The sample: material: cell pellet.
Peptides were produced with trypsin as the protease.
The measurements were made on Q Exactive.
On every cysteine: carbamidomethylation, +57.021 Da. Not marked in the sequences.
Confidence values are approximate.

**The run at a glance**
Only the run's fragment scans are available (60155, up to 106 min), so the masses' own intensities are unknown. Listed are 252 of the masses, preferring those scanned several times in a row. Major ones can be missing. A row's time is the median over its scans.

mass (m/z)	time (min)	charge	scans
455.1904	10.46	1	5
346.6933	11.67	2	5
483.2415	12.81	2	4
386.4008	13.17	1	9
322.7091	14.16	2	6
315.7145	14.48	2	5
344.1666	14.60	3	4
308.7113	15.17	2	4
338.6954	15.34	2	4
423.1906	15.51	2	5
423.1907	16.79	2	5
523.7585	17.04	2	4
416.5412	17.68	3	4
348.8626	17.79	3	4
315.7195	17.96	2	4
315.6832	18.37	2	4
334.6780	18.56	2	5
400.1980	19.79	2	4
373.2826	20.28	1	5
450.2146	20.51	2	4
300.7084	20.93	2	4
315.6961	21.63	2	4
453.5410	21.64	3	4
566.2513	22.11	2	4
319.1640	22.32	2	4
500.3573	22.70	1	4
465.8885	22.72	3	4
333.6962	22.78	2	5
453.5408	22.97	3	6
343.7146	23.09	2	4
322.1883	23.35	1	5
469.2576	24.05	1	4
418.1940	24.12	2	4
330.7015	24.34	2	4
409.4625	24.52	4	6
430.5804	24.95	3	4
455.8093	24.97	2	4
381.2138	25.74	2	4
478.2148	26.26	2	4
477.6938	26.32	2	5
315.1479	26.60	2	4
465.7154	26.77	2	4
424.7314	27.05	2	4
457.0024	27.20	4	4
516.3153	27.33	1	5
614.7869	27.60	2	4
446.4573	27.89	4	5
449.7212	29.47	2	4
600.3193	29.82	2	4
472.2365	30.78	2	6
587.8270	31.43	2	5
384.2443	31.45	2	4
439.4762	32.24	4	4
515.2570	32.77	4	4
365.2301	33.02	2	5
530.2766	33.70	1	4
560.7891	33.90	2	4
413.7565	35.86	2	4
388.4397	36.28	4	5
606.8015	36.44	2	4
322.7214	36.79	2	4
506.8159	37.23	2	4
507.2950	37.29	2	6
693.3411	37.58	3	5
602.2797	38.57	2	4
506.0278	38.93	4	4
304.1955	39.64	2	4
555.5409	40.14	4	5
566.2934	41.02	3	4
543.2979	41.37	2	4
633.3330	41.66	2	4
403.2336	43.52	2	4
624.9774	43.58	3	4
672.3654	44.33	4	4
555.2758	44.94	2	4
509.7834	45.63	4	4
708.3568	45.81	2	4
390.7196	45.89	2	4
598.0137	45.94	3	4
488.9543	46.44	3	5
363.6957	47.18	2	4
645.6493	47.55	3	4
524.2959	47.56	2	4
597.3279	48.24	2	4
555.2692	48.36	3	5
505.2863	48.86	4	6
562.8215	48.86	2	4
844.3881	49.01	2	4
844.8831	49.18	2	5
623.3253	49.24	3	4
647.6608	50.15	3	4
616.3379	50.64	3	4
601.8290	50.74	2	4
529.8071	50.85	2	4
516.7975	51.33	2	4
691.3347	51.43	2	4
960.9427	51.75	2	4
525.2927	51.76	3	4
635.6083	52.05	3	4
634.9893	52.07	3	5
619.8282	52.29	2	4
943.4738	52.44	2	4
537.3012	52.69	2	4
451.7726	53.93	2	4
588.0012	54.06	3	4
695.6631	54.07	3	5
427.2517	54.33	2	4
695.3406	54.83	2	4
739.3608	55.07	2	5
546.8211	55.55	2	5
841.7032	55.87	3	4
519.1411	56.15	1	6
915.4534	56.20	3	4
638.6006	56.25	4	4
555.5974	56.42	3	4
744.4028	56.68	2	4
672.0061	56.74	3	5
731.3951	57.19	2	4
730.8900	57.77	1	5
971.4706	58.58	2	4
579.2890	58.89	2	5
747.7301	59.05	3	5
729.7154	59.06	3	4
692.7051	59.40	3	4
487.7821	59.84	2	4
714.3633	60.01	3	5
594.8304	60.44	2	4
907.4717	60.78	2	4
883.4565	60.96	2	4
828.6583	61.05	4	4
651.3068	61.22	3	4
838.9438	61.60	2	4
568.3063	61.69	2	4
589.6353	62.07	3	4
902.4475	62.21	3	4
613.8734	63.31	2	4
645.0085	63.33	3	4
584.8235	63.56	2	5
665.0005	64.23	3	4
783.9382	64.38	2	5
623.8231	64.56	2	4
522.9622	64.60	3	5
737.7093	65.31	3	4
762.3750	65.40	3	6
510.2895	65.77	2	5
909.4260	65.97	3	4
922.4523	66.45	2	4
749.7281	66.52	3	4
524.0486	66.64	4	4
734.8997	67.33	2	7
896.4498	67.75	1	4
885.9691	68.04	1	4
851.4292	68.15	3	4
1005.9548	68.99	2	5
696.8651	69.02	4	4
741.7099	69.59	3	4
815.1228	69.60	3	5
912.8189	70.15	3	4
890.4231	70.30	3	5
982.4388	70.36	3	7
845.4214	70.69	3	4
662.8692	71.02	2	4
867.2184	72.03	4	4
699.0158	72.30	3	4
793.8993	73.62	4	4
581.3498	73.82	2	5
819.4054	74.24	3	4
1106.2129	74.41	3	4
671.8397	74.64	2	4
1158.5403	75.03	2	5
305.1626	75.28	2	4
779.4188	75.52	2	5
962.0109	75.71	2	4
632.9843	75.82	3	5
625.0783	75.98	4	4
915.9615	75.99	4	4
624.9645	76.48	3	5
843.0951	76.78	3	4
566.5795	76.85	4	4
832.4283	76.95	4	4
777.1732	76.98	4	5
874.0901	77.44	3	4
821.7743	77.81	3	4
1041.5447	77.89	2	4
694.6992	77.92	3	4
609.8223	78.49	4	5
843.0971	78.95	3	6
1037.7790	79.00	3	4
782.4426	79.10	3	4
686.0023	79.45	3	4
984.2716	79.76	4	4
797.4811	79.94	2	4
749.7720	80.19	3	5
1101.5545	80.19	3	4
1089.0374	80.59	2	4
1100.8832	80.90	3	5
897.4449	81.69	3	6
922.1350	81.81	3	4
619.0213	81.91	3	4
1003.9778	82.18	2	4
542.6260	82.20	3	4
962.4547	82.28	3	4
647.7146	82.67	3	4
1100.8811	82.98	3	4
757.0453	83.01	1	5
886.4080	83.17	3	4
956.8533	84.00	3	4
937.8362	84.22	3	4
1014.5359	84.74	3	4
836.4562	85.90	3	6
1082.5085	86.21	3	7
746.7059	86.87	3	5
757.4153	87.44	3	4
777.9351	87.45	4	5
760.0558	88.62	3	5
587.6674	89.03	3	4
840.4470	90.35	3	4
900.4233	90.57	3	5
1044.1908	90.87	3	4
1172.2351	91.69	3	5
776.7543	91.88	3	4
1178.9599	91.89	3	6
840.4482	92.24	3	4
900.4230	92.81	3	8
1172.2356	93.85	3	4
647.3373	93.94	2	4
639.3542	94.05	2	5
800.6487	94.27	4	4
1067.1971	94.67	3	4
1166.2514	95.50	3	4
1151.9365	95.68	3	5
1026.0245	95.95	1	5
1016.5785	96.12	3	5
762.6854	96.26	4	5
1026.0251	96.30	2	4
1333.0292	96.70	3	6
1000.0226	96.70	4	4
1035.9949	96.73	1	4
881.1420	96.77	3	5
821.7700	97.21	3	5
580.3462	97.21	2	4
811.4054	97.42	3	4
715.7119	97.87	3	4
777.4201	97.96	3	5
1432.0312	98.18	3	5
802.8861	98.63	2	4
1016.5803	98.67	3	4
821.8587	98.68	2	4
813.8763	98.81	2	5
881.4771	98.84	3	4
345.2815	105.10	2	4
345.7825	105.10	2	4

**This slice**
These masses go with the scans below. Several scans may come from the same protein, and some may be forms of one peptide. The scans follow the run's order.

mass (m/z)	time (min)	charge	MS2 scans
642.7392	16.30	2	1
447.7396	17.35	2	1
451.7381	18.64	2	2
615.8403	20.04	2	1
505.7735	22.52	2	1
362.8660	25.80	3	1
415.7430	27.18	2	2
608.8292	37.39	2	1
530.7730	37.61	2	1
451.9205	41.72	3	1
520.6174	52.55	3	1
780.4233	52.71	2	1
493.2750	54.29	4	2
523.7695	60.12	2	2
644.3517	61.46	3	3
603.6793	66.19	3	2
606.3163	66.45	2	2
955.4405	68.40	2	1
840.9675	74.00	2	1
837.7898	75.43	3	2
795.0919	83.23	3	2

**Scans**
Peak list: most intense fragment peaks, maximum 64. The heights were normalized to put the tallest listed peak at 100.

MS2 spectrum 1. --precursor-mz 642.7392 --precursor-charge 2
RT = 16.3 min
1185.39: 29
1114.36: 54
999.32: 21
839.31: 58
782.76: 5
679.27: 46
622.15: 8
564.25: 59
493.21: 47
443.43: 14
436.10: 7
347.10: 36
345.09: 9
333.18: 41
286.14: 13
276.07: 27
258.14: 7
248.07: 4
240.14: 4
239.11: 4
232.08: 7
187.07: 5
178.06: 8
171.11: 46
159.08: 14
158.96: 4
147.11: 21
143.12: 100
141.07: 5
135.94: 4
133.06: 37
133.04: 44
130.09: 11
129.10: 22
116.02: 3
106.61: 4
Proposed peptide: VADCCDACGEK
How sure: secure, 99%
Not ruled out: n/a
Ions assigned:
1185.39: 29 (y(10))
1114.36: 54 (y(9))
999.32: 21 (y(8))
839.31: 58 (y(7))
782.76: 5 (none)
679.27: 46 (y(6))
622.15: 8 (none)
564.25: 59 (y(5))
493.21: 47 (y(4))
443.43: 14 (none)
436.10: 7 (DCC internal)
347.10: 36 (ADC internal)
345.09: 9 (none)
333.18: 41 (y(3))
286.14: 13 (b(3))
276.07: 27 (DC internal)
258.14: 7 (a(3))
248.07: 4 (DC-CO internal)
240.14: 4 (none)
239.11: 4 (none)
232.08: 7 (AC internal)
187.07: 5 (AD internal)
178.06: 8 (none)
171.11: 46 (b(2))
159.08: 14 (AD-CO internal)
158.96: 4 (none)
147.11: 21 (y(1))
143.12: 100 (a(2))
141.07: 5 (none)
135.94: 4 (none)
133.06: 37 (none)
133.04: 44 (immonium C(cam))
130.09: 11 (y(1)-NH3)
129.10: 22 (y(1)-H2O)
116.02: 3 (none)
106.61: 4 (none)

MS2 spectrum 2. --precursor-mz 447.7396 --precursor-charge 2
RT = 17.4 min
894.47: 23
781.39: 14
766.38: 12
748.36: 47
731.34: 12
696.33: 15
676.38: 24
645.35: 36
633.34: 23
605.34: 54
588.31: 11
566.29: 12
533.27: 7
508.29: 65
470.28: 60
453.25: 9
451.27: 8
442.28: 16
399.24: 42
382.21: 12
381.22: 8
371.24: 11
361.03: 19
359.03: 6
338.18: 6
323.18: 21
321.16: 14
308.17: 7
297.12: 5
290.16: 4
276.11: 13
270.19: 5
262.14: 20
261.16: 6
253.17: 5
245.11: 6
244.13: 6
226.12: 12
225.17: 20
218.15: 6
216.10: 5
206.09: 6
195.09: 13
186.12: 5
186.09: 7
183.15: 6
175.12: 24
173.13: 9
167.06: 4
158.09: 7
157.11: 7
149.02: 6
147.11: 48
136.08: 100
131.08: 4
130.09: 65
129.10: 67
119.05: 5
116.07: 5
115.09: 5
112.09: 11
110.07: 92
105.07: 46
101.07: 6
Proposed peptide: RLEAYDK
How sure: secure, 99%
Not ruled out: n/a
Ions assigned:
894.47: 23 (parent)
781.39: 14 (none)
766.38: 12 (none)
748.36: 47 (b(6))
731.34: 12 (b(6)-NH3)
696.33: 15 (none)
676.38: 24 (none)
645.35: 36 (none)
633.34: 23 (b(5))
605.34: 54 (a(5))
588.31: 11 (none)
566.29: 12 (none)
533.27: 7 (none)
508.29: 65 (none)
470.28: 60 (b(4))
453.25: 9 (b(4)-NH3)
451.27: 8 (none)
442.28: 16 (a(4))
399.24: 42 (b(3))
382.21: 12 (b(3)-NH3)
381.22: 8 (none)
371.24: 11 (a(3))
361.03: 19 (none)
359.03: 6 (none)
338.18: 6 (none)
323.18: 21 (none)
321.16: 14 (none)
308.17: 7 (b(5)-H2O^2)
297.12: 5 (none)
290.16: 4 (none)
276.11: 13 (none)
270.19: 5 (b(2))
262.14: 20 (y(2))
261.16: 6 (none)
253.17: 5 (b(2)-NH3)
245.11: 6 (y(2)-NH3)
244.13: 6 (y(2)-H2O)
226.12: 12 (none)
225.17: 20 (none)
218.15: 6 (none)
216.10: 5 (none)
206.09: 6 (none)
195.09: 13 (none)
186.12: 5 (none)
186.09: 7 (none)
183.15: 6 (none)
175.12: 24 (none)
173.13: 9 (none)
167.06: 4 (none)
158.09: 7 (none)
157.11: 7 (none)
149.02: 6 (none)
147.11: 48 (y(1))
136.08: 100 (immonium Y)
131.08: 4 (none)
130.09: 65 (y(1)-NH3)
129.10: 67 (y(1)-H2O)
119.05: 5 (none)
116.07: 5 (none)
115.09: 5 (none)
112.09: 11 (immonium R-NH3)
110.07: 92 (none)
105.07: 46 (none)
101.07: 6 (none)

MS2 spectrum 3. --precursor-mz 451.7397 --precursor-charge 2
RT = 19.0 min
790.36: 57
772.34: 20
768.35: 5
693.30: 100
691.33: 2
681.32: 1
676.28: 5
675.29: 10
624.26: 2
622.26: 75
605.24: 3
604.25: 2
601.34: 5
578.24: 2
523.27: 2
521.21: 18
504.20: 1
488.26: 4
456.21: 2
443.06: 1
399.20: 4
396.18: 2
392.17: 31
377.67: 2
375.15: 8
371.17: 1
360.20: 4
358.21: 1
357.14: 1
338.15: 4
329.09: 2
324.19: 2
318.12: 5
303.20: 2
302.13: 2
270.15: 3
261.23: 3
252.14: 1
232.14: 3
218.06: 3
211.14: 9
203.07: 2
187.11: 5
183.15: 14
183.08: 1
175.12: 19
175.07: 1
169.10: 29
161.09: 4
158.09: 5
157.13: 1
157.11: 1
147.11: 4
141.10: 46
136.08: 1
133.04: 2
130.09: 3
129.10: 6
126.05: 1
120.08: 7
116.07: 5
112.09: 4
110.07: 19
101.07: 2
Proposed peptide: SDVIQGQR
How sure: probable, 90%
Not ruled out: n/a
Ions assigned:
790.36: 57 (none)
772.34: 20 (none)
768.35: 5 (none)
693.30: 100 (none)
691.33: 2 (none)
681.32: 1 (none)
676.28: 5 (none)
675.29: 10 (none)
624.26: 2 (none)
622.26: 75 (none)
605.24: 3 (none)
604.25: 2 (none)
601.34: 5 (y(5))
578.24: 2 (none)
523.27: 2 (none)
521.21: 18 (none)
504.20: 1 (none)
488.26: 4 (y(4))
456.21: 2 (none)
443.06: 1 (none)
399.20: 4 (none)
396.18: 2 (none)
392.17: 31 (none)
377.67: 2 (none)
375.15: 8 (none)
371.17: 1 (none)
360.20: 4 (y(3))
358.21: 1 (none)
357.14: 1 (none)
338.15: 4 (none)
329.09: 2 (none)
324.19: 2 (none)
318.12: 5 (none)
303.20: 2 (none)
302.13: 2 (b(3))
270.15: 3 (none)
261.23: 3 (none)
252.14: 1 (none)
232.14: 3 (none)
218.06: 3 (none)
211.14: 9 (none)
203.07: 2 (b(2))
187.11: 5 (none)
183.15: 14 (none)
183.08: 1 (none)
175.12: 19 (y(1))
175.07: 1 (a(2))
169.10: 29 (none)
161.09: 4 (none)
158.09: 5 (y(1)-NH3)
157.13: 1 (none)
157.11: 1 (y(1)-H2O)
147.11: 4 (none)
141.10: 46 (none)
136.08: 1 (none)
133.04: 2 (none)
130.09: 3 (none)
129.10: 6 (none)
126.05: 1 (none)
120.08: 7 (none)
116.07: 5 (none)
112.09: 4 (immonium R-NH3)
110.07: 19 (none)
101.07: 2 (immonium Q)
Likely also present: LPATEGCR, 2+, precursor 452.22. Ions: b(2) 211.14; y(3) 392.17; y(4) 521.21; y(5) 622.26; y(6) 693.30; y(7) 790.36

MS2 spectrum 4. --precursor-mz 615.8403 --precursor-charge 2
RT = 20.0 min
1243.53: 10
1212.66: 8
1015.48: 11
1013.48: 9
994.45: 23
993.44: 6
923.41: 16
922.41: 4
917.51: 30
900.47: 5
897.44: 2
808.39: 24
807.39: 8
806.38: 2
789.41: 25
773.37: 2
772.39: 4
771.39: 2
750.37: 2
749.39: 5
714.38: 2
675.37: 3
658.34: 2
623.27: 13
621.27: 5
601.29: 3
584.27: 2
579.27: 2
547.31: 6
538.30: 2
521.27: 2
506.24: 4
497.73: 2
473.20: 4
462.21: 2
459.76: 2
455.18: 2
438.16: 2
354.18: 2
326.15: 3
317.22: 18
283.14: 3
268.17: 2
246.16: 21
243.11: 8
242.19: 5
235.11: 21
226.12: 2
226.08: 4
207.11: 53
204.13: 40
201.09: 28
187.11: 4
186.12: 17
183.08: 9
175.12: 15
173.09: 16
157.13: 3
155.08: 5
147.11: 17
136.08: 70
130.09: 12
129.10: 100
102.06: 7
Proposed peptide: EAIKNQTELGK
How sure: secure, 99%
Not ruled out: n/a
Ions assigned:
1243.53: 10 (none)
1212.66: 8 (none)
1015.48: 11 (none)
1013.48: 9 (none)
994.45: 23 (none)
993.44: 6 (none)
923.41: 16 (none)
922.41: 4 (none)
917.51: 30 (y(8))
900.47: 5 (none)
897.44: 2 (b(8)-NH3)
808.39: 24 (none)
807.39: 8 (none)
806.38: 2 (none)
789.41: 25 (y(7))
773.37: 2 (none)
772.39: 4 (y(7)-NH3)
771.39: 2 (y(7)-H2O)
750.37: 2 (none)
749.39: 5 (none)
714.38: 2 (none)
675.37: 3 (y(6))
658.34: 2 (y(6)-NH3)
623.27: 13 (none)
621.27: 5 (none)
601.29: 3 (none)
584.27: 2 (none)
579.27: 2 (none)
547.31: 6 (y(5))
538.30: 2 (b(5)-H2O)
521.27: 2 (none)
506.24: 4 (none)
497.73: 2 (none)
473.20: 4 (NQTE internal)
462.21: 2 (none)
459.76: 2 (none)
455.18: 2 (none)
438.16: 2 (none)
354.18: 2 (none)
326.15: 3 (none)
317.22: 18 (y(3))
283.14: 3 (none)
268.17: 2 (none)
246.16: 21 (none)
243.11: 8 (none)
242.19: 5 (none)
235.11: 21 (none)
226.12: 2 (none)
226.08: 4 (none)
207.11: 53 (none)
204.13: 40 (y(2))
201.09: 28 (b(2))
187.11: 4 (y(2)-NH3)
186.12: 17 (y(2)-H2O)
183.08: 9 (b(2)-H2O)
175.12: 15 (none)
173.09: 16 (a(2))
157.13: 3 (none)
155.08: 5 (none)
147.11: 17 (y(1))
136.08: 70 (none)
130.09: 12 (y(1)-NH3)
129.10: 100 (y(1)-H2O)
102.06: 7 (a(1))

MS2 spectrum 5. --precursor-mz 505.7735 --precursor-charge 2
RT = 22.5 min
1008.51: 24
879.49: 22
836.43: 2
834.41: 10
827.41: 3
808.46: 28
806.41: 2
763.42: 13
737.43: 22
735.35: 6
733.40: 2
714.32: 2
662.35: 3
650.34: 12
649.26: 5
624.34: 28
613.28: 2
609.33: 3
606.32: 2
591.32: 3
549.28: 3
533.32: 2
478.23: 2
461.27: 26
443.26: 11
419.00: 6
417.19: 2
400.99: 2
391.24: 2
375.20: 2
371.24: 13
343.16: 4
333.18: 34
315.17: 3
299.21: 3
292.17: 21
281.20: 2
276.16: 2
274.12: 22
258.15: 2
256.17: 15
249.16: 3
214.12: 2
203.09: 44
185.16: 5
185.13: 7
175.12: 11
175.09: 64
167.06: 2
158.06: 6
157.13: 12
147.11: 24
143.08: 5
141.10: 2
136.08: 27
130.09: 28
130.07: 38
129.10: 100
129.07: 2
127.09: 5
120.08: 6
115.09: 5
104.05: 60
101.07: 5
Proposed peptide: MAALYKGEK
How sure: secure, 99%
Not ruled out: n/a
Ions assigned:
1008.51: 24 (none)
879.49: 22 (y(8))
836.43: 2 (none)
834.41: 10 (none)
827.41: 3 (none)
808.46: 28 (y(7))
806.41: 2 (none)
763.42: 13 (none)
737.43: 22 (y(6))
735.35: 6 (none)
733.40: 2 (none)
714.32: 2 (none)
662.35: 3 (none)
650.34: 12 (none)
649.26: 5 (none)
624.34: 28 (y(5))
613.28: 2 (none)
609.33: 3 (none)
606.32: 2 (y(5)-H2O)
591.32: 3 (none)
549.28: 3 (none)
533.32: 2 (none)
478.23: 2 (YKGE internal)
461.27: 26 (y(4))
443.26: 11 (none)
419.00: 6 (none)
417.19: 2 (none)
400.99: 2 (none)
391.24: 2 (none)
375.20: 2 (none)
371.24: 13 (none)
343.16: 4 (none)
333.18: 34 (y(3))
315.17: 3 (y(3)-H2O)
299.21: 3 (none)
292.17: 21 (YK internal)
281.20: 2 (none)
276.16: 2 (y(2))
274.12: 22 (b(3))
258.15: 2 (y(2)-H2O)
256.17: 15 (AAL internal)
249.16: 3 (none)
214.12: 2 (none)
203.09: 44 (b(2))
185.16: 5 (none)
185.13: 7 (AL internal)
175.12: 11 (none)
175.09: 64 (a(2))
167.06: 2 (none)
158.06: 6 (none)
157.13: 12 (AL-CO internal)
147.11: 24 (y(1))
143.08: 5 (AA internal)
141.10: 2 (none)
136.08: 27 (immonium Y)
130.09: 28 (y(1)-NH3)
130.07: 38 (none)
129.10: 100 (y(1)-H2O)
129.07: 2 (none)
127.09: 5 (none)
120.08: 6 (none)
115.09: 5 (AA-CO internal)
104.05: 60 (immonium M)
101.07: 5 (none)
Likely also present: GKLTGM[Oxidation]SFR, 2+, precursor 506.77. Ions: y(1) 175.12; b(3) 299.21; y(5) 613.28; y(6) 714.32; y(7) 827.41

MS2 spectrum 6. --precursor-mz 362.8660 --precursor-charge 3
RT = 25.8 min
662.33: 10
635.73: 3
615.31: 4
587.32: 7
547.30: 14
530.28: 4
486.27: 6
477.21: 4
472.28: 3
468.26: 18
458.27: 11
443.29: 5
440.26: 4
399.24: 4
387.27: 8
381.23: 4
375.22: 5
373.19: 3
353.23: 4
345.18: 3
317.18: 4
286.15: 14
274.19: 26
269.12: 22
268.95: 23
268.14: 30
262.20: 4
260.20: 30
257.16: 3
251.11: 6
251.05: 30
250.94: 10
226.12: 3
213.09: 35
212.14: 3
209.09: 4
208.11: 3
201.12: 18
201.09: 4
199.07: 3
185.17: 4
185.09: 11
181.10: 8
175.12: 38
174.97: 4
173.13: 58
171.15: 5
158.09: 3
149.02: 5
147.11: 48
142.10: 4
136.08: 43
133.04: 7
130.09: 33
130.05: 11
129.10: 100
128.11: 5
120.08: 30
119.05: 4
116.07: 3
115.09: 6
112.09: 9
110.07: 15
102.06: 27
Proposed peptide: ERLSEPDIK
How sure: secure, 99%
Not ruled out: n/a
Ions assigned:
662.33: 10 (none)
635.73: 3 (none)
615.31: 4 (b(5))
587.32: 7 (a(5))
547.30: 14 (none)
530.28: 4 (none)
486.27: 6 (b(4))
477.21: 4 (none)
472.28: 3 (y(4))
468.26: 18 (b(4)-H2O)
458.27: 11 (a(4))
443.29: 5 (none)
440.26: 4 (none)
399.24: 4 (b(3))
387.27: 8 (none)
381.23: 4 (b(3)-H2O)
375.22: 5 (y(3))
373.19: 3 (none)
353.23: 4 (none)
345.18: 3 (none)
317.18: 4 (none)
286.15: 14 (b(2))
274.19: 26 (none)
269.12: 22 (b(2)-NH3)
268.95: 23 (none)
268.14: 30 (b(2)-H2O)
262.20: 4 (none)
260.20: 30 (y(2))
257.16: 3 (none)
251.11: 6 (none)
251.05: 30 (none)
250.94: 10 (none)
226.12: 3 (none)
213.09: 35 (none)
212.14: 3 (none)
209.09: 4 (none)
208.11: 3 (none)
201.12: 18 (none)
201.09: 4 (none)
199.07: 3 (none)
185.17: 4 (none)
185.09: 11 (none)
181.10: 8 (none)
175.12: 38 (none)
174.97: 4 (none)
173.13: 58 (none)
171.15: 5 (none)
158.09: 3 (none)
149.02: 5 (none)
147.11: 48 (y(1))
142.10: 4 (none)
136.08: 43 (none)
133.04: 7 (none)
130.09: 33 (y(1)-NH3)
130.05: 11 (none)
129.10: 100 (y(1)-H2O)
128.11: 5 (none)
120.08: 30 (none)
119.05: 4 (none)
116.07: 3 (none)
115.09: 6 (none)
112.09: 9 (immonium R-NH3)
110.07: 15 (none)
102.06: 27 (a(1))

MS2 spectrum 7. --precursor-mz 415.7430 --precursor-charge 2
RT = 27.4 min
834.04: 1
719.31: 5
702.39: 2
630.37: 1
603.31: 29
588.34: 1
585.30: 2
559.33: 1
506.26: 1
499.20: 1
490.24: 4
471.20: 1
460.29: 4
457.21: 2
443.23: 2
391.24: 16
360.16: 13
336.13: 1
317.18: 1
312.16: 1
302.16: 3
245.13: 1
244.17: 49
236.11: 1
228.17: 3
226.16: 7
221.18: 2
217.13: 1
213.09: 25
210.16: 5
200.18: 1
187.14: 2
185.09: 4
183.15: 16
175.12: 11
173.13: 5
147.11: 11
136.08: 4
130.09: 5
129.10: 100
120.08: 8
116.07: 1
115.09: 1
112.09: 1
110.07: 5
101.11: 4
Proposed peptide: KVPDFPK
How sure: secure, 99%
Not ruled out: n/a
Ions assigned:
834.04: 1 (none)
719.31: 5 (none)
702.39: 2 (y(6))
630.37: 1 (none)
603.31: 29 (y(5))
588.34: 1 (none)
585.30: 2 (y(5)-H2O)
559.33: 1 (none)
506.26: 1 (y(4))
499.20: 1 (none)
490.24: 4 (none)
471.20: 1 (none)
460.29: 4 (none)
457.21: 2 (PDFP internal)
443.23: 2 (none)
391.24: 16 (y(3))
360.16: 13 (PDF internal)
336.13: 1 (none)
317.18: 1 (none)
312.16: 1 (VPD internal)
302.16: 3 (y(5)^2)
245.13: 1 (none)
244.17: 49 (y(2))
236.11: 1 (none)
228.17: 3 (b(2))
226.16: 7 (y(2)-H2O)
221.18: 2 (none)
217.13: 1 (none)
213.09: 25 (none)
210.16: 5 (b(2)-H2O)
200.18: 1 (a(2))
187.14: 2 (none)
185.09: 4 (none)
183.15: 16 (none)
175.12: 11 (none)
173.13: 5 (none)
147.11: 11 (y(1))
136.08: 4 (none)
130.09: 5 (y(1)-NH3)
129.10: 100 (y(1)-H2O)
120.08: 8 (immonium F)
116.07: 1 (none)
115.09: 1 (none)
112.09: 1 (none)
110.07: 5 (none)
101.11: 4 (a(1))

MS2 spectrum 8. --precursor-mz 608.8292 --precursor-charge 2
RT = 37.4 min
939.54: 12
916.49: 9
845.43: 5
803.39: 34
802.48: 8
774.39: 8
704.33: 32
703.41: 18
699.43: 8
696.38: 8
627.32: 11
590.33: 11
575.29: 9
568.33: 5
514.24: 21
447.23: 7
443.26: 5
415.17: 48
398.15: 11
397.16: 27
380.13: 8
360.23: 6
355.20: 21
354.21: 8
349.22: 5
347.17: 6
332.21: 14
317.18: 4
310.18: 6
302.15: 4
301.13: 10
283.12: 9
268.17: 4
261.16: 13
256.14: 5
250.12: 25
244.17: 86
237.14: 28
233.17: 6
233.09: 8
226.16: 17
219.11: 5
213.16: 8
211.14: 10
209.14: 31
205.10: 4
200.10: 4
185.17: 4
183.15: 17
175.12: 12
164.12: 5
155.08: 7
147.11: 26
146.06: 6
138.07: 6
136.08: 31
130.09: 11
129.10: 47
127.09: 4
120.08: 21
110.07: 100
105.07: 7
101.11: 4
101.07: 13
Proposed peptide: NYHVLFAQPK
How sure: secure, 99%
Not ruled out: n/a
Ions assigned:
939.54: 12 (y(8))
916.49: 9 (none)
845.43: 5 (b(7))
803.39: 34 (none)
802.48: 8 (y(7))
774.39: 8 (b(6))
704.33: 32 (none)
703.41: 18 (y(6))
699.43: 8 (none)
696.38: 8 (none)
627.32: 11 (b(5))
590.33: 11 (y(5))
575.29: 9 (none)
568.33: 5 (none)
514.24: 21 (b(4))
447.23: 7 (none)
443.26: 5 (y(4))
415.17: 48 (b(3))
398.15: 11 (none)
397.16: 27 (b(3)-H2O)
380.13: 8 (none)
360.23: 6 (VLF internal)
355.20: 21 (y(3)-NH3)
354.21: 8 (y(3)-H2O)
349.22: 5 (none)
347.17: 6 (FAQ internal)
332.21: 14 (none)
317.18: 4 (none)
310.18: 6 (none)
302.15: 4 (none)
301.13: 10 (YH internal)
283.12: 9 (none)
268.17: 4 (none)
261.16: 13 (LF internal)
256.14: 5 (none)
250.12: 25 (a(2))
244.17: 86 (y(2))
237.14: 28 (HV internal)
233.17: 6 (LF-CO internal)
233.09: 8 (none)
226.16: 17 (y(2)-H2O)
219.11: 5 (FA internal)
213.16: 8 (VL internal)
211.14: 10 (none)
209.14: 31 (HV-CO internal)
205.10: 4 (none)
200.10: 4 (AQ internal)
185.17: 4 (VL-CO internal)
183.15: 17 (none)
175.12: 12 (none)
164.12: 5 (none)
155.08: 7 (none)
147.11: 26 (y(1))
146.06: 6 (none)
138.07: 6 (none)
136.08: 31 (immonium Y)
130.09: 11 (y(1)-NH3)
129.10: 47 (y(1)-H2O)
127.09: 4 (none)
120.08: 21 (immonium F)
110.07: 100 (immonium H)
105.07: 7 (none)
101.11: 4 (immonium K)
101.07: 13 (immonium Q)

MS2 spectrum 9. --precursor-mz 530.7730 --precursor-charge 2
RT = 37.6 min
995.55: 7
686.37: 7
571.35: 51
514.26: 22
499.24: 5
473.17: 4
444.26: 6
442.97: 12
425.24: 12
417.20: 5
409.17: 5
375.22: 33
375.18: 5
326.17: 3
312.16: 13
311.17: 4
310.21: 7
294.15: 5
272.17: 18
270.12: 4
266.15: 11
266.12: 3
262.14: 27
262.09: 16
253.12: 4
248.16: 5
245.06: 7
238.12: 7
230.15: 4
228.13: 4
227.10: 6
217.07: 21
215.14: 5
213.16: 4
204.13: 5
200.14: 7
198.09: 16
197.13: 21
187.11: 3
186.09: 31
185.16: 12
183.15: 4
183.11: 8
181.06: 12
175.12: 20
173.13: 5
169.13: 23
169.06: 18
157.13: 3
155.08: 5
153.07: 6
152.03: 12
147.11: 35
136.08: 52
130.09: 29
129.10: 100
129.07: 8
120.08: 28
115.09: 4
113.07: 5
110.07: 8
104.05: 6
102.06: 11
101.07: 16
Proposed peptide: M[Oxidation]NLDPVLDK
How sure: secure, 99%
Not ruled out: n/a
Ions assigned:
995.55: 7 (none)
686.37: 7 (y(6))
571.35: 51 (y(5))
514.26: 22 (none)
499.24: 5 (none)
473.17: 4 (b(4)-NH3)
444.26: 6 (none)
442.97: 12 (none)
425.24: 12 (LDPV internal)
417.20: 5 (none)
409.17: 5 (none)
375.22: 33 (y(3))
375.18: 5 (b(3))
326.17: 3 (LDP internal)
312.16: 13 (DPV internal)
311.17: 4 (b(3)-CH4SO)
310.21: 7 (PVL internal)
294.15: 5 (none)
272.17: 18 (none)
270.12: 4 (none)
266.15: 11 (none)
266.12: 3 (none)
262.14: 27 (y(2))
262.09: 16 (b(2))
253.12: 4 (none)
248.16: 5 (none)
245.06: 7 (b(2)-NH3)
238.12: 7 (none)
230.15: 4 (none)
228.13: 4 (none)
227.10: 6 (none)
217.07: 21 (none)
215.14: 5 (none)
213.16: 4 (none)
204.13: 5 (none)
200.14: 7 (none)
198.09: 16 (b(2)-CH4SO)
197.13: 21 (none)
187.11: 3 (none)
186.09: 31 (none)
185.16: 12 (none)
183.15: 4 (none)
183.11: 8 (none)
181.06: 12 (none)
175.12: 20 (none)
173.13: 5 (none)
169.13: 23 (none)
169.06: 18 (none)
157.13: 3 (none)
155.08: 5 (none)
153.07: 6 (none)
152.03: 12 (none)
147.11: 35 (y(1))
136.08: 52 (none)
130.09: 29 (y(1)-NH3)
129.10: 100 (y(1)-H2O)
129.07: 8 (none)
120.08: 28 (none)
115.09: 4 (none)
113.07: 5 (none)
110.07: 8 (none)
104.05: 6 (immonium M)
102.06: 11 (none)
101.07: 16 (none)

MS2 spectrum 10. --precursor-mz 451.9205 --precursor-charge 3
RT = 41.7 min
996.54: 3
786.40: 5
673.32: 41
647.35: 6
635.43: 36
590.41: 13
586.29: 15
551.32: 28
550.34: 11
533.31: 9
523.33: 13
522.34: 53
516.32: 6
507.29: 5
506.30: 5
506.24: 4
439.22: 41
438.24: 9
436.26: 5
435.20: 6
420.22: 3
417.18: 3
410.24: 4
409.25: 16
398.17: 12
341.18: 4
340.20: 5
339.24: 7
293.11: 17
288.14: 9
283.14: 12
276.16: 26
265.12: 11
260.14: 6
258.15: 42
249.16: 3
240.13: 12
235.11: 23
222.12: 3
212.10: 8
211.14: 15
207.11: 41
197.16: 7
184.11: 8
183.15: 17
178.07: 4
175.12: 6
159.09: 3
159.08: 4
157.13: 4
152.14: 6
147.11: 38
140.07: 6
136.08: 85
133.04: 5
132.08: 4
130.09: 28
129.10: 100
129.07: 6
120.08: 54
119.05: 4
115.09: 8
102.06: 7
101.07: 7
Proposed peptide: QTKPLISFYEK
How sure: secure, 99%
Not ruled out: n/a
Ions assigned:
996.54: 3 (y(8))
786.40: 5 (y(6))
673.32: 41 (y(5))
647.35: 6 (none)
635.43: 36 (none)
590.41: 13 (none)
586.29: 15 (y(4))
551.32: 28 (b(5)-NH3)
550.34: 11 (b(5)-H2O)
533.31: 9 (none)
523.33: 13 (none)
522.34: 53 (none)
516.32: 6 (none)
507.29: 5 (none)
506.30: 5 (none)
506.24: 4 (none)
439.22: 41 (y(3))
438.24: 9 (b(4)-NH3)
436.26: 5 (none)
435.20: 6 (none)
420.22: 3 (none)
417.18: 3 (none)
410.24: 4 (none)
409.25: 16 (none)
398.17: 12 (SFY internal)
341.18: 4 (b(3)-NH3)
340.20: 5 (b(3)-H2O)
339.24: 7 (KPL internal)
293.11: 17 (YE internal)
288.14: 9 (none)
283.14: 12 (none)
276.16: 26 (y(2))
265.12: 11 (YE-CO internal)
260.14: 6 (none)
258.15: 42 (y(2)-H2O)
249.16: 3 (none)
240.13: 12 (none)
235.11: 23 (SF internal)
222.12: 3 (none)
212.10: 8 (b(2)-H2O)
211.14: 15 (PL internal)
207.11: 41 (SF-CO internal)
197.16: 7 (none)
184.11: 8 (none)
183.15: 17 (PL-CO internal)
178.07: 4 (none)
175.12: 6 (none)
159.09: 3 (none)
159.08: 4 (none)
157.13: 4 (none)
152.14: 6 (none)
147.11: 38 (y(1))
140.07: 6 (none)
136.08: 85 (immonium Y)
133.04: 5 (none)
132.08: 4 (none)
130.09: 28 (y(1)-NH3)
129.10: 100 (y(1)-H2O)
129.07: 6 (none)
120.08: 54 (immonium F)
119.05: 4 (none)
115.09: 8 (none)
102.06: 7 (immonium E)
101.07: 7 (a(1))

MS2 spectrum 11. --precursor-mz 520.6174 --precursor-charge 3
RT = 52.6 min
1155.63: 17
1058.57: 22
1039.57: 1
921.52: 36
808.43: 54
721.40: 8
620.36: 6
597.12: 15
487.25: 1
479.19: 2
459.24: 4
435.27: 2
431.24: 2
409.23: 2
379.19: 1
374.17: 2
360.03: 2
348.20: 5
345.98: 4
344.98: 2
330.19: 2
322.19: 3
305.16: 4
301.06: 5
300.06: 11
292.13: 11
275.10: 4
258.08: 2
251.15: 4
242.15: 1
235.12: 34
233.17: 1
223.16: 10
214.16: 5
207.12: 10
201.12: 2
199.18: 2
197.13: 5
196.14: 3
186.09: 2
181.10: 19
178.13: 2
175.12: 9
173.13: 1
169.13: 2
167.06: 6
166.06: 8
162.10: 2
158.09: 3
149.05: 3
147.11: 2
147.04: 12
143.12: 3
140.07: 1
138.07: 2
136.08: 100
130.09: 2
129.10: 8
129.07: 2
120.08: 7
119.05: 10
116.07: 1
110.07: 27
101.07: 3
Proposed peptide: YQIPHISTGQIFR
How sure: secure, 99%
Not ruled out: n/a
Ions assigned:
1155.63: 17 (y(10))
1058.57: 22 (y(9))
1039.57: 1 (none)
921.52: 36 (y(8))
808.43: 54 (y(7))
721.40: 8 (y(6))
620.36: 6 (y(5))
597.12: 15 (none)
487.25: 1 (none)
479.19: 2 (none)
459.24: 4 (none)
435.27: 2 (y(3))
431.24: 2 (none)
409.23: 2 (none)
379.19: 1 (none)
374.17: 2 (STGQ internal)
360.03: 2 (none)
348.20: 5 (IPH internal)
345.98: 4 (none)
344.98: 2 (none)
330.19: 2 (none)
322.19: 3 (y(2))
305.16: 4 (y(2)-NH3)
301.06: 5 (none)
300.06: 11 (none)
292.13: 11 (b(2))
275.10: 4 (b(2)-NH3)
258.08: 2 (none)
251.15: 4 (HI internal)
242.15: 1 (QI internal)
235.12: 34 (PH internal)
233.17: 1 (none)
223.16: 10 (HI-CO internal)
214.16: 5 (QI-CO internal)
207.12: 10 (PH-CO internal)
201.12: 2 (IS internal)
199.18: 2 (none)
197.13: 5 (none)
196.14: 3 (none)
186.09: 2 (GQ internal)
181.10: 19 (none)
178.13: 2 (none)
175.12: 9 (y(1))
173.13: 1 (IS-CO internal)
169.13: 2 (none)
167.06: 6 (none)
166.06: 8 (none)
162.10: 2 (none)
158.09: 3 (y(1)-NH3)
149.05: 3 (none)
147.11: 2 (none)
147.04: 12 (none)
143.12: 3 (none)
140.07: 1 (none)
138.07: 2 (none)
136.08: 100 (immonium Y)
130.09: 2 (none)
129.10: 8 (none)
129.07: 2 (none)
120.08: 7 (immonium F)
119.05: 10 (none)
116.07: 1 (none)
110.07: 27 (immonium H)
101.07: 3 (immonium Q)

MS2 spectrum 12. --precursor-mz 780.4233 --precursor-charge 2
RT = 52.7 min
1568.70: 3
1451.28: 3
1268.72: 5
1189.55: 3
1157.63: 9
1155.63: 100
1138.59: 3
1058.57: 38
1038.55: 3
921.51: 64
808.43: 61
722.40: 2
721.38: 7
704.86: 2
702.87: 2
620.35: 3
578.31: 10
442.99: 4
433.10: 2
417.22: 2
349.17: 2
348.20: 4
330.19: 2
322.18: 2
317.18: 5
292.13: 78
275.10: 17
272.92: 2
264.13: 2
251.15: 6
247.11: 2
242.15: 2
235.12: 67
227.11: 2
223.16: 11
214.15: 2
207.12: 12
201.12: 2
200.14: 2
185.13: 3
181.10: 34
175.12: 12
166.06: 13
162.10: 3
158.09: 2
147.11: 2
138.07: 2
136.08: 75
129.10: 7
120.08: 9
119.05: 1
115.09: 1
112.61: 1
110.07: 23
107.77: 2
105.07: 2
Same neutral mass as scan 11, at another charge and at about the same time. Shared peaks include scan 11's b(2), y(1), y(2), y(5), y(7), y(8), y(9) and y(10).
Proposed peptide: YQIPHISTGQIFR
How sure: secure, 99%
Not ruled out: n/a
Ions assigned:
1568.70: 3 (none)
1451.28: 3 (none)
1268.72: 5 (y(11))
1189.55: 3 (none)
1157.63: 9 (none)
1155.63: 100 (y(10))
1138.59: 3 (y(10)-NH3)
1058.57: 38 (y(9))
1038.55: 3 (none)
921.51: 64 (y(8))
808.43: 61 (y(7))
722.40: 2 (none)
721.38: 7 (none)
704.86: 2 (none)
702.87: 2 (none)
620.35: 3 (y(5))
578.31: 10 (y(10)^2)
442.99: 4 (none)
433.10: 2 (none)
417.22: 2 (none)
349.17: 2 (none)
348.20: 4 (IPH internal)
330.19: 2 (none)
322.18: 2 (y(2))
317.18: 5 (none)
292.13: 78 (b(2))
275.10: 17 (b(2)-NH3)
272.92: 2 (none)
264.13: 2 (a(2))
251.15: 6 (HI internal)
247.11: 2 (none)
242.15: 2 (QI internal)
235.12: 67 (PH internal)
227.11: 2 (none)
223.16: 11 (HI-CO internal)
214.15: 2 (QI-CO internal)
207.12: 12 (PH-CO internal)
201.12: 2 (IS internal)
200.14: 2 (none)
185.13: 3 (none)
181.10: 34 (none)
175.12: 12 (y(1))
166.06: 13 (none)
162.10: 3 (none)
158.09: 2 (y(1)-NH3)
147.11: 2 (none)
138.07: 2 (none)
136.08: 75 (immonium Y)
129.10: 7 (none)
120.08: 9 (immonium F)
119.05: 1 (none)
115.09: 1 (none)
112.61: 1 (none)
110.07: 23 (immonium H)
107.77: 2 (none)
105.07: 2 (none)

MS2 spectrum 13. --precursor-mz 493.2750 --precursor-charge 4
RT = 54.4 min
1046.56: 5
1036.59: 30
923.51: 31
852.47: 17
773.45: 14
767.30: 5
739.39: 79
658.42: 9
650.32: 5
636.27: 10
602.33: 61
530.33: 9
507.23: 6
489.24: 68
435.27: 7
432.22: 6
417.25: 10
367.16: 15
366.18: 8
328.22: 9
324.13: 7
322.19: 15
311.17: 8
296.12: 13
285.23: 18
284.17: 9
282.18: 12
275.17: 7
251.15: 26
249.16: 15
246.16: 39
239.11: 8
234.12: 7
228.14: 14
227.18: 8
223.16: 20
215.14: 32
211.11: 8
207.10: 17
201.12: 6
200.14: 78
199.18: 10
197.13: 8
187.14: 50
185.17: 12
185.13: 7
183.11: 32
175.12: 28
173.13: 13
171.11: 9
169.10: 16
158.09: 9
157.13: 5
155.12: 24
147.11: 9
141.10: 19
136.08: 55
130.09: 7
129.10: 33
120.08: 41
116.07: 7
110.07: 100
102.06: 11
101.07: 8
Proposed peptide: IDHAVNFVISTDKILER
How sure: probable, 90%
Not ruled out: n/a
Ions assigned:
1046.56: 5 (none)
1036.59: 30 (none)
923.51: 31 (none)
852.47: 17 (none)
773.45: 14 (y(6))
767.30: 5 (none)
739.39: 79 (none)
658.42: 9 (y(5))
650.32: 5 (b(6))
636.27: 10 (none)
602.33: 61 (none)
530.33: 9 (y(4))
507.23: 6 (none)
489.24: 68 (none)
435.27: 7 (none)
432.22: 6 (none)
417.25: 10 (y(3))
367.16: 15 (none)
366.18: 8 (b(3))
328.22: 9 (none)
324.13: 7 (none)
322.19: 15 (none)
311.17: 8 (none)
296.12: 13 (none)
285.23: 18 (none)
284.17: 9 (none)
282.18: 12 (none)
275.17: 7 (none)
251.15: 26 (none)
249.16: 15 (none)
246.16: 39 (none)
239.11: 8 (none)
234.12: 7 (none)
228.14: 14 (none)
227.18: 8 (none)
223.16: 20 (none)
215.14: 32 (none)
211.11: 8 (b(2)-H2O)
207.10: 17 (none)
201.12: 6 (a(2))
200.14: 78 (none)
199.18: 10 (none)
197.13: 8 (none)
187.14: 50 (none)
185.17: 12 (none)
185.13: 7 (none)
183.11: 32 (none)
175.12: 28 (y(1))
173.13: 13 (none)
171.11: 9 (none)
169.10: 16 (none)
158.09: 9 (y(1)-NH3)
157.13: 5 (none)
155.12: 24 (none)
147.11: 9 (none)
141.10: 19 (none)
136.08: 55 (none)
130.09: 7 (none)
129.10: 33 (none)
120.08: 41 (immonium F)
116.07: 7 (none)
110.07: 100 (immonium H)
102.06: 11 (immonium E)
101.07: 8 (none)
Likely also present: NLTIIALHIGGEAR, 3+, precursor 493.29. Ions: b(2) 228.14; y(2) 246.16; y(4) 432.22; y(5) 489.24; y(6) 602.33; y(7) 739.39; y(8) 852.47; y(9) 923.51; y(10) 1036.59

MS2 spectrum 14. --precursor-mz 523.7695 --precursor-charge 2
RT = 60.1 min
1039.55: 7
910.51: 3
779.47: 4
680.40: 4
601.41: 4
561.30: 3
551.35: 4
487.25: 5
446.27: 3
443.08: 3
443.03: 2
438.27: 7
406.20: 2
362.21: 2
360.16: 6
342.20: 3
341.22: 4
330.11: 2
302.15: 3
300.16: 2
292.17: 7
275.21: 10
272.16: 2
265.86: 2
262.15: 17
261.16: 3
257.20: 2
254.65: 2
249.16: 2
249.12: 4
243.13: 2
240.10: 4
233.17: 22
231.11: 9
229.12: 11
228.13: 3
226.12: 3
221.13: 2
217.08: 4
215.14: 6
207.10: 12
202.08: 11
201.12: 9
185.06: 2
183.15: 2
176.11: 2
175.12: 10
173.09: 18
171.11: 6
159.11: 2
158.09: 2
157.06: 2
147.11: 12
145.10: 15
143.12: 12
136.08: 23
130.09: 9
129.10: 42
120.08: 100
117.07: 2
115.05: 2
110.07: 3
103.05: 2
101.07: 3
Proposed peptide: unknown
Some peaks fit a peptide that may have been co-isolated: LFTAVEMVELYKK, 3+, precursor 524.29. Ions: y(1) 147.11; b(2) 261.16; y(2) 275.21; b(3) 362.21; y(3) 438.27; y(4) 551.35; y(5) 680.40; y(6) 779.47; y(7) 910.51; y(8) 1039.55

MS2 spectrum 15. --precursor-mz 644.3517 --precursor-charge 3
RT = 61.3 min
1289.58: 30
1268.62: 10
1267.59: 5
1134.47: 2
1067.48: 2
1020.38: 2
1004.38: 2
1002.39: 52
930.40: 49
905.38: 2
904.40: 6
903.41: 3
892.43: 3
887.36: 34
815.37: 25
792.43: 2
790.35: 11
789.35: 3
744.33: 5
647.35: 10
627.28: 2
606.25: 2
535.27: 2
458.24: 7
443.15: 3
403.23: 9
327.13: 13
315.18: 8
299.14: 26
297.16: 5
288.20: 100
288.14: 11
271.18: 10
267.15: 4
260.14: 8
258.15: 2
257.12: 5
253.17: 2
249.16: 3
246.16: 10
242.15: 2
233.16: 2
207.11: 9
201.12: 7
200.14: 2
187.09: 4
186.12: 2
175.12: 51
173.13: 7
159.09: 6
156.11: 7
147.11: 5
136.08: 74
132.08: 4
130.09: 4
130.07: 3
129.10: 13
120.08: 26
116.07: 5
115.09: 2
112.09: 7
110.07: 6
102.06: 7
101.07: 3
Proposed peptide: no confident match

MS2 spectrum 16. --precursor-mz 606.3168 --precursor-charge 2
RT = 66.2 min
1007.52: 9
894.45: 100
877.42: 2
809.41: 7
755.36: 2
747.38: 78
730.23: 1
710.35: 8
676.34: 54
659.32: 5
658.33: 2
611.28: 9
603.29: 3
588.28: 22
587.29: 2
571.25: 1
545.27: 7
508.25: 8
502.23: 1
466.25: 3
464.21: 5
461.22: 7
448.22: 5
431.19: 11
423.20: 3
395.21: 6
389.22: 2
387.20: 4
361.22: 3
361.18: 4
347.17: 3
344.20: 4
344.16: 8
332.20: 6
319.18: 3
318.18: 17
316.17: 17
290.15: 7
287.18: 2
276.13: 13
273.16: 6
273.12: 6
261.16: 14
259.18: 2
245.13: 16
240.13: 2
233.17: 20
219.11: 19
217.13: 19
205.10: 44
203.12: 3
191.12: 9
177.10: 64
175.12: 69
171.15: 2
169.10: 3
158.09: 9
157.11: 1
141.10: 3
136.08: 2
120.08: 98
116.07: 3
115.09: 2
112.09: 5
Proposed peptide: GFIFAAPFADR
How sure: secure, 99%
Not ruled out: n/a
Ions assigned:
1007.52: 9 (y(9))
894.45: 100 (y(8))
877.42: 2 (y(8)-NH3)
809.41: 7 (none)
755.36: 2 (none)
747.38: 78 (y(7))
730.23: 1 (none)
710.35: 8 (none)
676.34: 54 (y(6))
659.32: 5 (y(6)-NH3)
658.33: 2 (y(6)-H2O)
611.28: 9 (none)
603.29: 3 (none)
588.28: 22 (y(5)-NH3)
587.29: 2 (y(5)-H2O)
571.25: 1 (none)
545.27: 7 (none)
508.25: 8 (y(4))
502.23: 1 (none)
466.25: 3 (none)
464.21: 5 (none)
461.22: 7 (none)
448.22: 5 (none)
431.19: 11 (PFAD internal)
423.20: 3 (none)
395.21: 6 (none)
389.22: 2 (none)
387.20: 4 (FAAP internal)
361.22: 3 (none)
361.18: 4 (y(3))
347.17: 3 (none)
344.20: 4 (none)
344.16: 8 (y(3)-NH3)
332.20: 6 (IFA internal)
319.18: 3 (none)
318.18: 17 (b(3))
316.17: 17 (APF internal)
290.15: 7 (y(2))
287.18: 2 (none)
276.13: 13 (none)
273.16: 6 (none)
273.12: 6 (y(2)-NH3)
261.16: 14 (FI internal)
259.18: 2 (none)
245.13: 16 (PF internal)
240.13: 2 (AAP internal)
233.17: 20 (FI-CO internal)
219.11: 19 (FA internal)
217.13: 19 (PF-CO internal)
205.10: 44 (b(2))
203.12: 3 (none)
191.12: 9 (FA-CO internal)
177.10: 64 (a(2))
175.12: 69 (y(1))
171.15: 2 (none)
169.10: 3 (AP internal)
158.09: 9 (y(1)-NH3)
157.11: 1 (y(1)-H2O)
141.10: 3 (AP-CO internal)
136.08: 2 (none)
120.08: 98 (immonium F)
116.07: 3 (none)
115.09: 2 (none)
112.09: 5 (immonium R-NH3)

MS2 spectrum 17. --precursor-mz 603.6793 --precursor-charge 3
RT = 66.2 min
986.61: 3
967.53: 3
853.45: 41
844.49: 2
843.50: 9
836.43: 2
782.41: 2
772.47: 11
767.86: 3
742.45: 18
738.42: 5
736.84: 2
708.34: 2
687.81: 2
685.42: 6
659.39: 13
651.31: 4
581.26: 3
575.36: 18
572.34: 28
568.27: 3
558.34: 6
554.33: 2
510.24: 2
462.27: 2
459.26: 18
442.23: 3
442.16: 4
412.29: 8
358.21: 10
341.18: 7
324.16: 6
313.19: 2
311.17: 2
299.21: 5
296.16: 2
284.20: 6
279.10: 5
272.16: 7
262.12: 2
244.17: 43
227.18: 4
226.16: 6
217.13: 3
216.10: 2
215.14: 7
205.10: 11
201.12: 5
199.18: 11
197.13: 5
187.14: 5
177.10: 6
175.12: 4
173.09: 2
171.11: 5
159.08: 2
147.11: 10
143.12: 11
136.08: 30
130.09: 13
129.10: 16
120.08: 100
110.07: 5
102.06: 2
Proposed peptide: KGILYYDITGILTNPK
How sure: secure, 99%
Not ruled out: n/a
Ions assigned:
986.61: 3 (none)
967.53: 3 (none)
853.45: 41 (b(7))
844.49: 2 (none)
843.50: 9 (none)
836.43: 2 (b(7)-NH3)
782.41: 2 (none)
772.47: 11 (none)
767.86: 3 (none)
742.45: 18 (y(7))
738.42: 5 (b(6))
736.84: 2 (none)
708.34: 2 (none)
687.81: 2 (none)
685.42: 6 (y(6))
659.39: 13 (none)
651.31: 4 (none)
581.26: 3 (none)
575.36: 18 (b(5))
572.34: 28 (y(5))
568.27: 3 (none)
558.34: 6 (b(5)-NH3)
554.33: 2 (y(5)-H2O)
510.24: 2 (none)
462.27: 2 (none)
459.26: 18 (y(4))
442.23: 3 (y(4)-NH3)
442.16: 4 (YYD internal)
412.29: 8 (b(4))
358.21: 10 (y(3))
341.18: 7 (y(3)-NH3)
324.16: 6 (none)
313.19: 2 (none)
311.17: 2 (none)
299.21: 5 (b(3))
296.16: 2 (none)
284.20: 6 (GIL internal)
279.10: 5 (YD internal)
272.16: 7 (ITG internal)
262.12: 2 (none)
244.17: 43 (y(2))
227.18: 4 (IL internal)
226.16: 6 (y(2)-H2O)
217.13: 3 (none)
216.10: 2 (TN internal)
215.14: 7 (IT internal)
205.10: 11 (none)
201.12: 5 (none)
199.18: 11 (IL-CO internal)
197.13: 5 (IT-H2O internal)
187.14: 5 (IT-CO internal)
177.10: 6 (none)
175.12: 4 (none)
173.09: 2 (none)
171.11: 5 (GI internal)
159.08: 2 (TG internal)
147.11: 10 (y(1))
143.12: 11 (GI-CO internal)
136.08: 30 (immonium Y)
130.09: 13 (y(1)-NH3)
129.10: 16 (y(1)-H2O)
120.08: 100 (none)
110.07: 5 (none)
102.06: 2 (none)
Likely also present: EGAPPEPFTIITAQAIR, 3+, precursor 604.33. Ions: y(1) 175.12; b(6) 581.26; y(6) 659.39; y(7) 772.47; y(9) 986.61

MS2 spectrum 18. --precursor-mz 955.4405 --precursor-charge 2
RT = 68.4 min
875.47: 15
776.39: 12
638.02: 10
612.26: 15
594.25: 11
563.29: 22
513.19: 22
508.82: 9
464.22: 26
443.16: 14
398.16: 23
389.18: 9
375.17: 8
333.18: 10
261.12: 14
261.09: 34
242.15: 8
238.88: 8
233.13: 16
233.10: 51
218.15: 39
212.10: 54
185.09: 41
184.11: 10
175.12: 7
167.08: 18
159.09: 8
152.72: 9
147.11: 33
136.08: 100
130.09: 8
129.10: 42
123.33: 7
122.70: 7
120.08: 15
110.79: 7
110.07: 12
Proposed peptide: EMYPNADDVVNVVMDAK
How sure: secure, 99%
Not ruled out: n/a
Ions assigned:
875.47: 15 (y(8))
776.39: 12 (y(7))
638.02: 10 (none)
612.26: 15 (PNADDV internal)
594.25: 11 (none)
563.29: 22 (y(5))
513.19: 22 (PNADD internal)
508.82: 9 (none)
464.22: 26 (y(4))
443.16: 14 (none)
398.16: 23 (PNAD internal)
389.18: 9 (none)
375.17: 8 (YPN internal)
333.18: 10 (y(3))
261.12: 14 (YP internal)
261.09: 34 (b(2))
242.15: 8 (none)
238.88: 8 (none)
233.13: 16 (YP-CO internal)
233.10: 51 (a(2))
218.15: 39 (y(2))
212.10: 54 (PN internal)
185.09: 41 (none)
184.11: 10 (PN-CO internal)
175.12: 7 (none)
167.08: 18 (none)
159.09: 8 (none)
152.72: 9 (none)
147.11: 33 (y(1))
136.08: 100 (immonium Y)
130.09: 8 (y(1)-NH3)
129.10: 42 (y(1)-H2O)
123.33: 7 (none)
122.70: 7 (none)
120.08: 15 (none)
110.79: 7 (none)
110.07: 12 (none)

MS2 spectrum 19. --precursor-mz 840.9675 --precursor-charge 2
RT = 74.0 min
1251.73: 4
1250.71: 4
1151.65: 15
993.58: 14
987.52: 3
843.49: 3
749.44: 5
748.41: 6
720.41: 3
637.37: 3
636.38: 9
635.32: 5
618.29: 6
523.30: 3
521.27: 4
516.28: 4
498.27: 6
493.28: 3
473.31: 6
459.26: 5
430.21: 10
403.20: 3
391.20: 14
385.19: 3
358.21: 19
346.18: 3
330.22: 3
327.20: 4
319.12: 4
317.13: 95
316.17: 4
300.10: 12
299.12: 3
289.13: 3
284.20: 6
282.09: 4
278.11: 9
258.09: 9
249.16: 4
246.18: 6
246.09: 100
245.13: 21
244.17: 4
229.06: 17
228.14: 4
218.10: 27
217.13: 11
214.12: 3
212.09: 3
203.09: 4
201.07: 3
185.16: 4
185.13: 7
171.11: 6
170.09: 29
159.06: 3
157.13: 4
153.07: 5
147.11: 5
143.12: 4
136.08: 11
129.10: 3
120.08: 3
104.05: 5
Against scan 17, this peptide measures about 128.10 Da lighter. Shared peaks include scan 17's y(1), y(2), y(3) and y(4). Shifted by that mass: scan 17's b(3) to 171.11 (b(2) here), b(4) to 284.20 (b(3) here).
Proposed peptide: GILYYDITGILTNPK
How sure: probable, 90%
Not ruled out: n/a
Ions assigned:
1251.73: 4 (none)
1250.71: 4 (none)
1151.65: 15 (none)
993.58: 14 (none)
987.52: 3 (none)
843.49: 3 (none)
749.44: 5 (none)
748.41: 6 (none)
720.41: 3 (none)
637.37: 3 (none)
636.38: 9 (none)
635.32: 5 (none)
618.29: 6 (none)
523.30: 3 (none)
521.27: 4 (none)
516.28: 4 (none)
498.27: 6 (none)
493.28: 3 (none)
473.31: 6 (none)
459.26: 5 (y(4))
430.21: 10 (none)
403.20: 3 (none)
391.20: 14 (none)
385.19: 3 (none)
358.21: 19 (y(3))
346.18: 3 (none)
330.22: 3 (none)
327.20: 4 (none)
319.12: 4 (none)
317.13: 95 (none)
316.17: 4 (none)
300.10: 12 (none)
299.12: 3 (none)
289.13: 3 (none)
284.20: 6 (b(3))
282.09: 4 (none)
278.11: 9 (none)
258.09: 9 (none)
249.16: 4 (none)
246.18: 6 (none)
246.09: 100 (none)
245.13: 21 (none)
244.17: 4 (y(2))
229.06: 17 (none)
228.14: 4 (none)
218.10: 27 (none)
217.13: 11 (none)
214.12: 3 (none)
212.09: 3 (none)
203.09: 4 (none)
201.07: 3 (none)
185.16: 4 (none)
185.13: 7 (none)
171.11: 6 (b(2))
170.09: 29 (none)
159.06: 3 (none)
157.13: 4 (none)
153.07: 5 (none)
147.11: 5 (y(1))
143.12: 4 (a(2))
136.08: 11 (immonium Y)
129.10: 3 (y(1)-H2O)
120.08: 3 (none)
104.05: 5 (none)
Likely also present: NMALVGTPFIYNLVK, 2+, precursor 840.46. Ions: b(2) 246.09; y(2) 246.18; b(3) 317.13; b(4) 430.21; y(4) 473.31; y(8) 993.58; y(10) 1151.65; y(11) 1250.71

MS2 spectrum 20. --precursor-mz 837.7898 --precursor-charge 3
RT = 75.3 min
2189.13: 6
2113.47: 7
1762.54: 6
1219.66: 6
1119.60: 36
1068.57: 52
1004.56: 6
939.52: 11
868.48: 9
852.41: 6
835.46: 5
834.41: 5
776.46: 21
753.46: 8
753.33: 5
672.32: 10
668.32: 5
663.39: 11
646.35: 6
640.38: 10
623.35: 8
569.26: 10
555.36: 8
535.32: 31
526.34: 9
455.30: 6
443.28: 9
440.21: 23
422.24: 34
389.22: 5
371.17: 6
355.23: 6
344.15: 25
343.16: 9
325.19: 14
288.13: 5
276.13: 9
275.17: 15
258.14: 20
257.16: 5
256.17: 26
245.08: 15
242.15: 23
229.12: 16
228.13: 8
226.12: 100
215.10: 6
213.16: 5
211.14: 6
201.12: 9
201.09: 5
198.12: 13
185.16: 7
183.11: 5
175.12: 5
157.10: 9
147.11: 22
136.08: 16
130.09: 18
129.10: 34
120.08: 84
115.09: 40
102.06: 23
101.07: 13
Proposed peptide: KNVLANIDAEPQVDEVLQLFQK
How sure: secure, 99%
Not ruled out: n/a
Ions assigned:
2189.13: 6 (none)
2113.47: 7 (none)
1762.54: 6 (none)
1219.66: 6 (none)
1119.60: 36 (y(9))
1068.57: 52 (b(10))
1004.56: 6 (y(8))
939.52: 11 (b(9))
868.48: 9 (b(8))
852.41: 6 (none)
835.46: 5 (none)
834.41: 5 (none)
776.46: 21 (y(6))
753.46: 8 (b(7))
753.33: 5 (none)
672.32: 10 (none)
668.32: 5 (PQVDEV internal)
663.39: 11 (y(5))
646.35: 6 (y(5)-NH3)
640.38: 10 (b(6))
623.35: 8 (b(6)-NH3)
569.26: 10 (PQVDE internal)
555.36: 8 (none)
535.32: 31 (y(4))
526.34: 9 (b(5))
455.30: 6 (b(4))
443.28: 9 (none)
440.21: 23 (PQVD internal)
422.24: 34 (y(3))
389.22: 5 (QLF internal)
371.17: 6 (none)
355.23: 6 (LQL internal)
344.15: 25 (VDE internal)
343.16: 9 (NID internal)
325.19: 14 (b(3)-NH3)
288.13: 5 (none)
276.13: 9 (FQ internal)
275.17: 15 (y(2))
258.14: 20 (y(2)-NH3)
257.16: 5 (y(2)-H2O)
256.17: 26 (none)
245.08: 15 (DE internal)
242.15: 23 (LQ internal)
229.12: 16 (ID internal)
228.13: 8 (NI internal)
226.12: 100 (b(2)-NH3)
215.10: 6 (VD internal)
213.16: 5 (VL internal)
211.14: 6 (none)
201.12: 9 (ID-CO internal)
201.09: 5 (AE internal)
198.12: 13 (none)
185.16: 7 (VL-CO internal)
183.11: 5 (none)
175.12: 5 (none)
157.10: 9 (none)
147.11: 22 (y(1))
136.08: 16 (none)
130.09: 18 (y(1)-NH3)
129.10: 34 (y(1)-H2O)
120.08: 84 (immonium F)
115.09: 40 (none)
102.06: 23 (immonium E)
101.07: 13 (immonium Q)

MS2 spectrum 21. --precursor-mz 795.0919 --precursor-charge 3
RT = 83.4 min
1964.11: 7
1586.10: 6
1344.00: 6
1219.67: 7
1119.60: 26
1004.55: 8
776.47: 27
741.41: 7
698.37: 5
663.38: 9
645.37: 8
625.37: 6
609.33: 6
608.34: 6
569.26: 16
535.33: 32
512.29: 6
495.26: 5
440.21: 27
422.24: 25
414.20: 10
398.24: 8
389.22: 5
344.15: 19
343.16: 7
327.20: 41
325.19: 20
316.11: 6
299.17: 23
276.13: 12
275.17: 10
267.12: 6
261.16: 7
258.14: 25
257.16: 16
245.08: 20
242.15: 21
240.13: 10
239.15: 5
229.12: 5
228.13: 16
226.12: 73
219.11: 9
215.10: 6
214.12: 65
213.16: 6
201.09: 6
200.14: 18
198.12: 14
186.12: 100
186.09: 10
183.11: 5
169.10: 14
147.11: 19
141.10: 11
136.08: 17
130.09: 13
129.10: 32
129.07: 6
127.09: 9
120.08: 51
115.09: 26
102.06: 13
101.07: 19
Compared with scan 20, the neutral mass is about 128.09 Da lighter. Shared peaks include that scan's y(1), y(2), y(3), y(4), y(5), y(6) and y(9). Shifted by that mass: that scan's b(4) to 327.20 (b(3) here), b(5) to 398.24 (b(4) here), b(6) to 512.29 (b(5) here), b(7) to 625.37 (b(6) here).
Proposed peptide: NVLANIDAEPQVDEVLQLFQK
How sure: secure, 99%
Not ruled out: n/a
Ions assigned:
1964.11: 7 (none)
1586.10: 6 (none)
1344.00: 6 (none)
1219.67: 7 (none)
1119.60: 26 (y(9))
1004.55: 8 (none)
776.47: 27 (y(6))
741.41: 7 (none)
698.37: 5 (none)
663.38: 9 (y(5))
645.37: 8 (none)
625.37: 6 (b(6))
609.33: 6 (none)
608.34: 6 (b(6)-NH3)
569.26: 16 (PQVDE internal)
535.33: 32 (y(4))
512.29: 6 (b(5))
495.26: 5 (b(5)-NH3)
440.21: 27 (PQVD internal)
422.24: 25 (y(3))
414.20: 10 (ANID internal)
398.24: 8 (b(4))
389.22: 5 (QLF internal)
344.15: 19 (VDE internal)
343.16: 7 (NID internal)
327.20: 41 (b(3))
325.19: 20 (PQV internal)
316.11: 6 (DAE internal)
299.17: 23 (LAN internal)
276.13: 12 (FQ internal)
275.17: 10 (y(2))
267.12: 6 (none)
261.16: 7 (LF internal)
258.14: 25 (y(2)-NH3)
257.16: 16 (y(2)-H2O)
245.08: 20 (DE internal)
242.15: 21 (LQ internal)
240.13: 10 (none)
239.15: 5 (none)
229.12: 5 (ID internal)
228.13: 16 (NI internal)
226.12: 73 (PQ internal)
219.11: 9 (none)
215.10: 6 (VD internal)
214.12: 65 (b(2))
213.16: 6 (VL internal)
201.09: 6 (AE internal)
200.14: 18 (NI-CO internal)
198.12: 14 (PQ-CO internal)
186.12: 100 (a(2))
186.09: 10 (AN internal)
183.11: 5 (none)
169.10: 14 (none)
147.11: 19 (y(1))
141.10: 11 (none)
136.08: 17 (none)
130.09: 13 (y(1)-NH3)
129.10: 32 (y(1)-H2O)
129.07: 6 (none)
127.09: 9 (none)
120.08: 51 (immonium F)
115.09: 26 (none)
102.06: 13 (immonium E)
101.07: 19 (immonium Q)

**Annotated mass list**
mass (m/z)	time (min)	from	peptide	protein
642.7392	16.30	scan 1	VADCCDACGEK	adk
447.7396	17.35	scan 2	RLEAYDK	adk
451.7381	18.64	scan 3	SDVIQGQR	apt
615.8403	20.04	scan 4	EAIKNQTELGK	adk
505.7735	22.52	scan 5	MAALYKGEK	apt
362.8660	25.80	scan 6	ERLSEPDIK	adk
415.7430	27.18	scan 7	KVPDFPK	apt
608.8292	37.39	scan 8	NYHVLFAQPK	adk
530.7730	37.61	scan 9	M[Oxidation]NLDPVLDK	apt
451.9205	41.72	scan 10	QTKPLISFYEK	adk
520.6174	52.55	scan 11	YQIPHISTGQIFR	adk
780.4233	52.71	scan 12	YQIPHISTGQIFR	adk
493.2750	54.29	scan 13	IDHAVNFVISTDKILER	adk
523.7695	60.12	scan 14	unknown	-
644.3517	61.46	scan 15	unknown	-
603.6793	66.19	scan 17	KGILYYDITGILTNPK	apt
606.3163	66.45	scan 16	GFIFAAPFADR	apt
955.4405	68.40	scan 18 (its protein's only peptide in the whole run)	EMYPNADDVVNVVMDAK	Lipoprotein (A0A0B7GZU0) (rests on one peptide)
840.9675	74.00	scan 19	GILYYDITGILTNPK	apt
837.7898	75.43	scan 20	KNVLANIDAEPQVDEVLQLFQK	adk
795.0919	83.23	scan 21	NVLANIDAEPQVDEVLQLFQK	adk

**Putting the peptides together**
- Scans 1, 2, 4, 6, 8, 10, 11, 12, 13, 20 and 21: 10 peptides of Adenylate kinase (adk, A0A0B7GTS1, Treponema phagedenis). These scans cover residues 24-47, 70-78, 102-118, 131-151 and 166-205 of its 209 residues.
- Scans 3, 5, 7, 9, 16, 17 and 19: 7 peptides of Adenine phosphoribosyltransferase (apt, A0A0B7GVQ0, Treponema phagedenis). These scans cover residues 58-66, 70-92, 101-109, 120-130 and 167-174 of its 234 residues.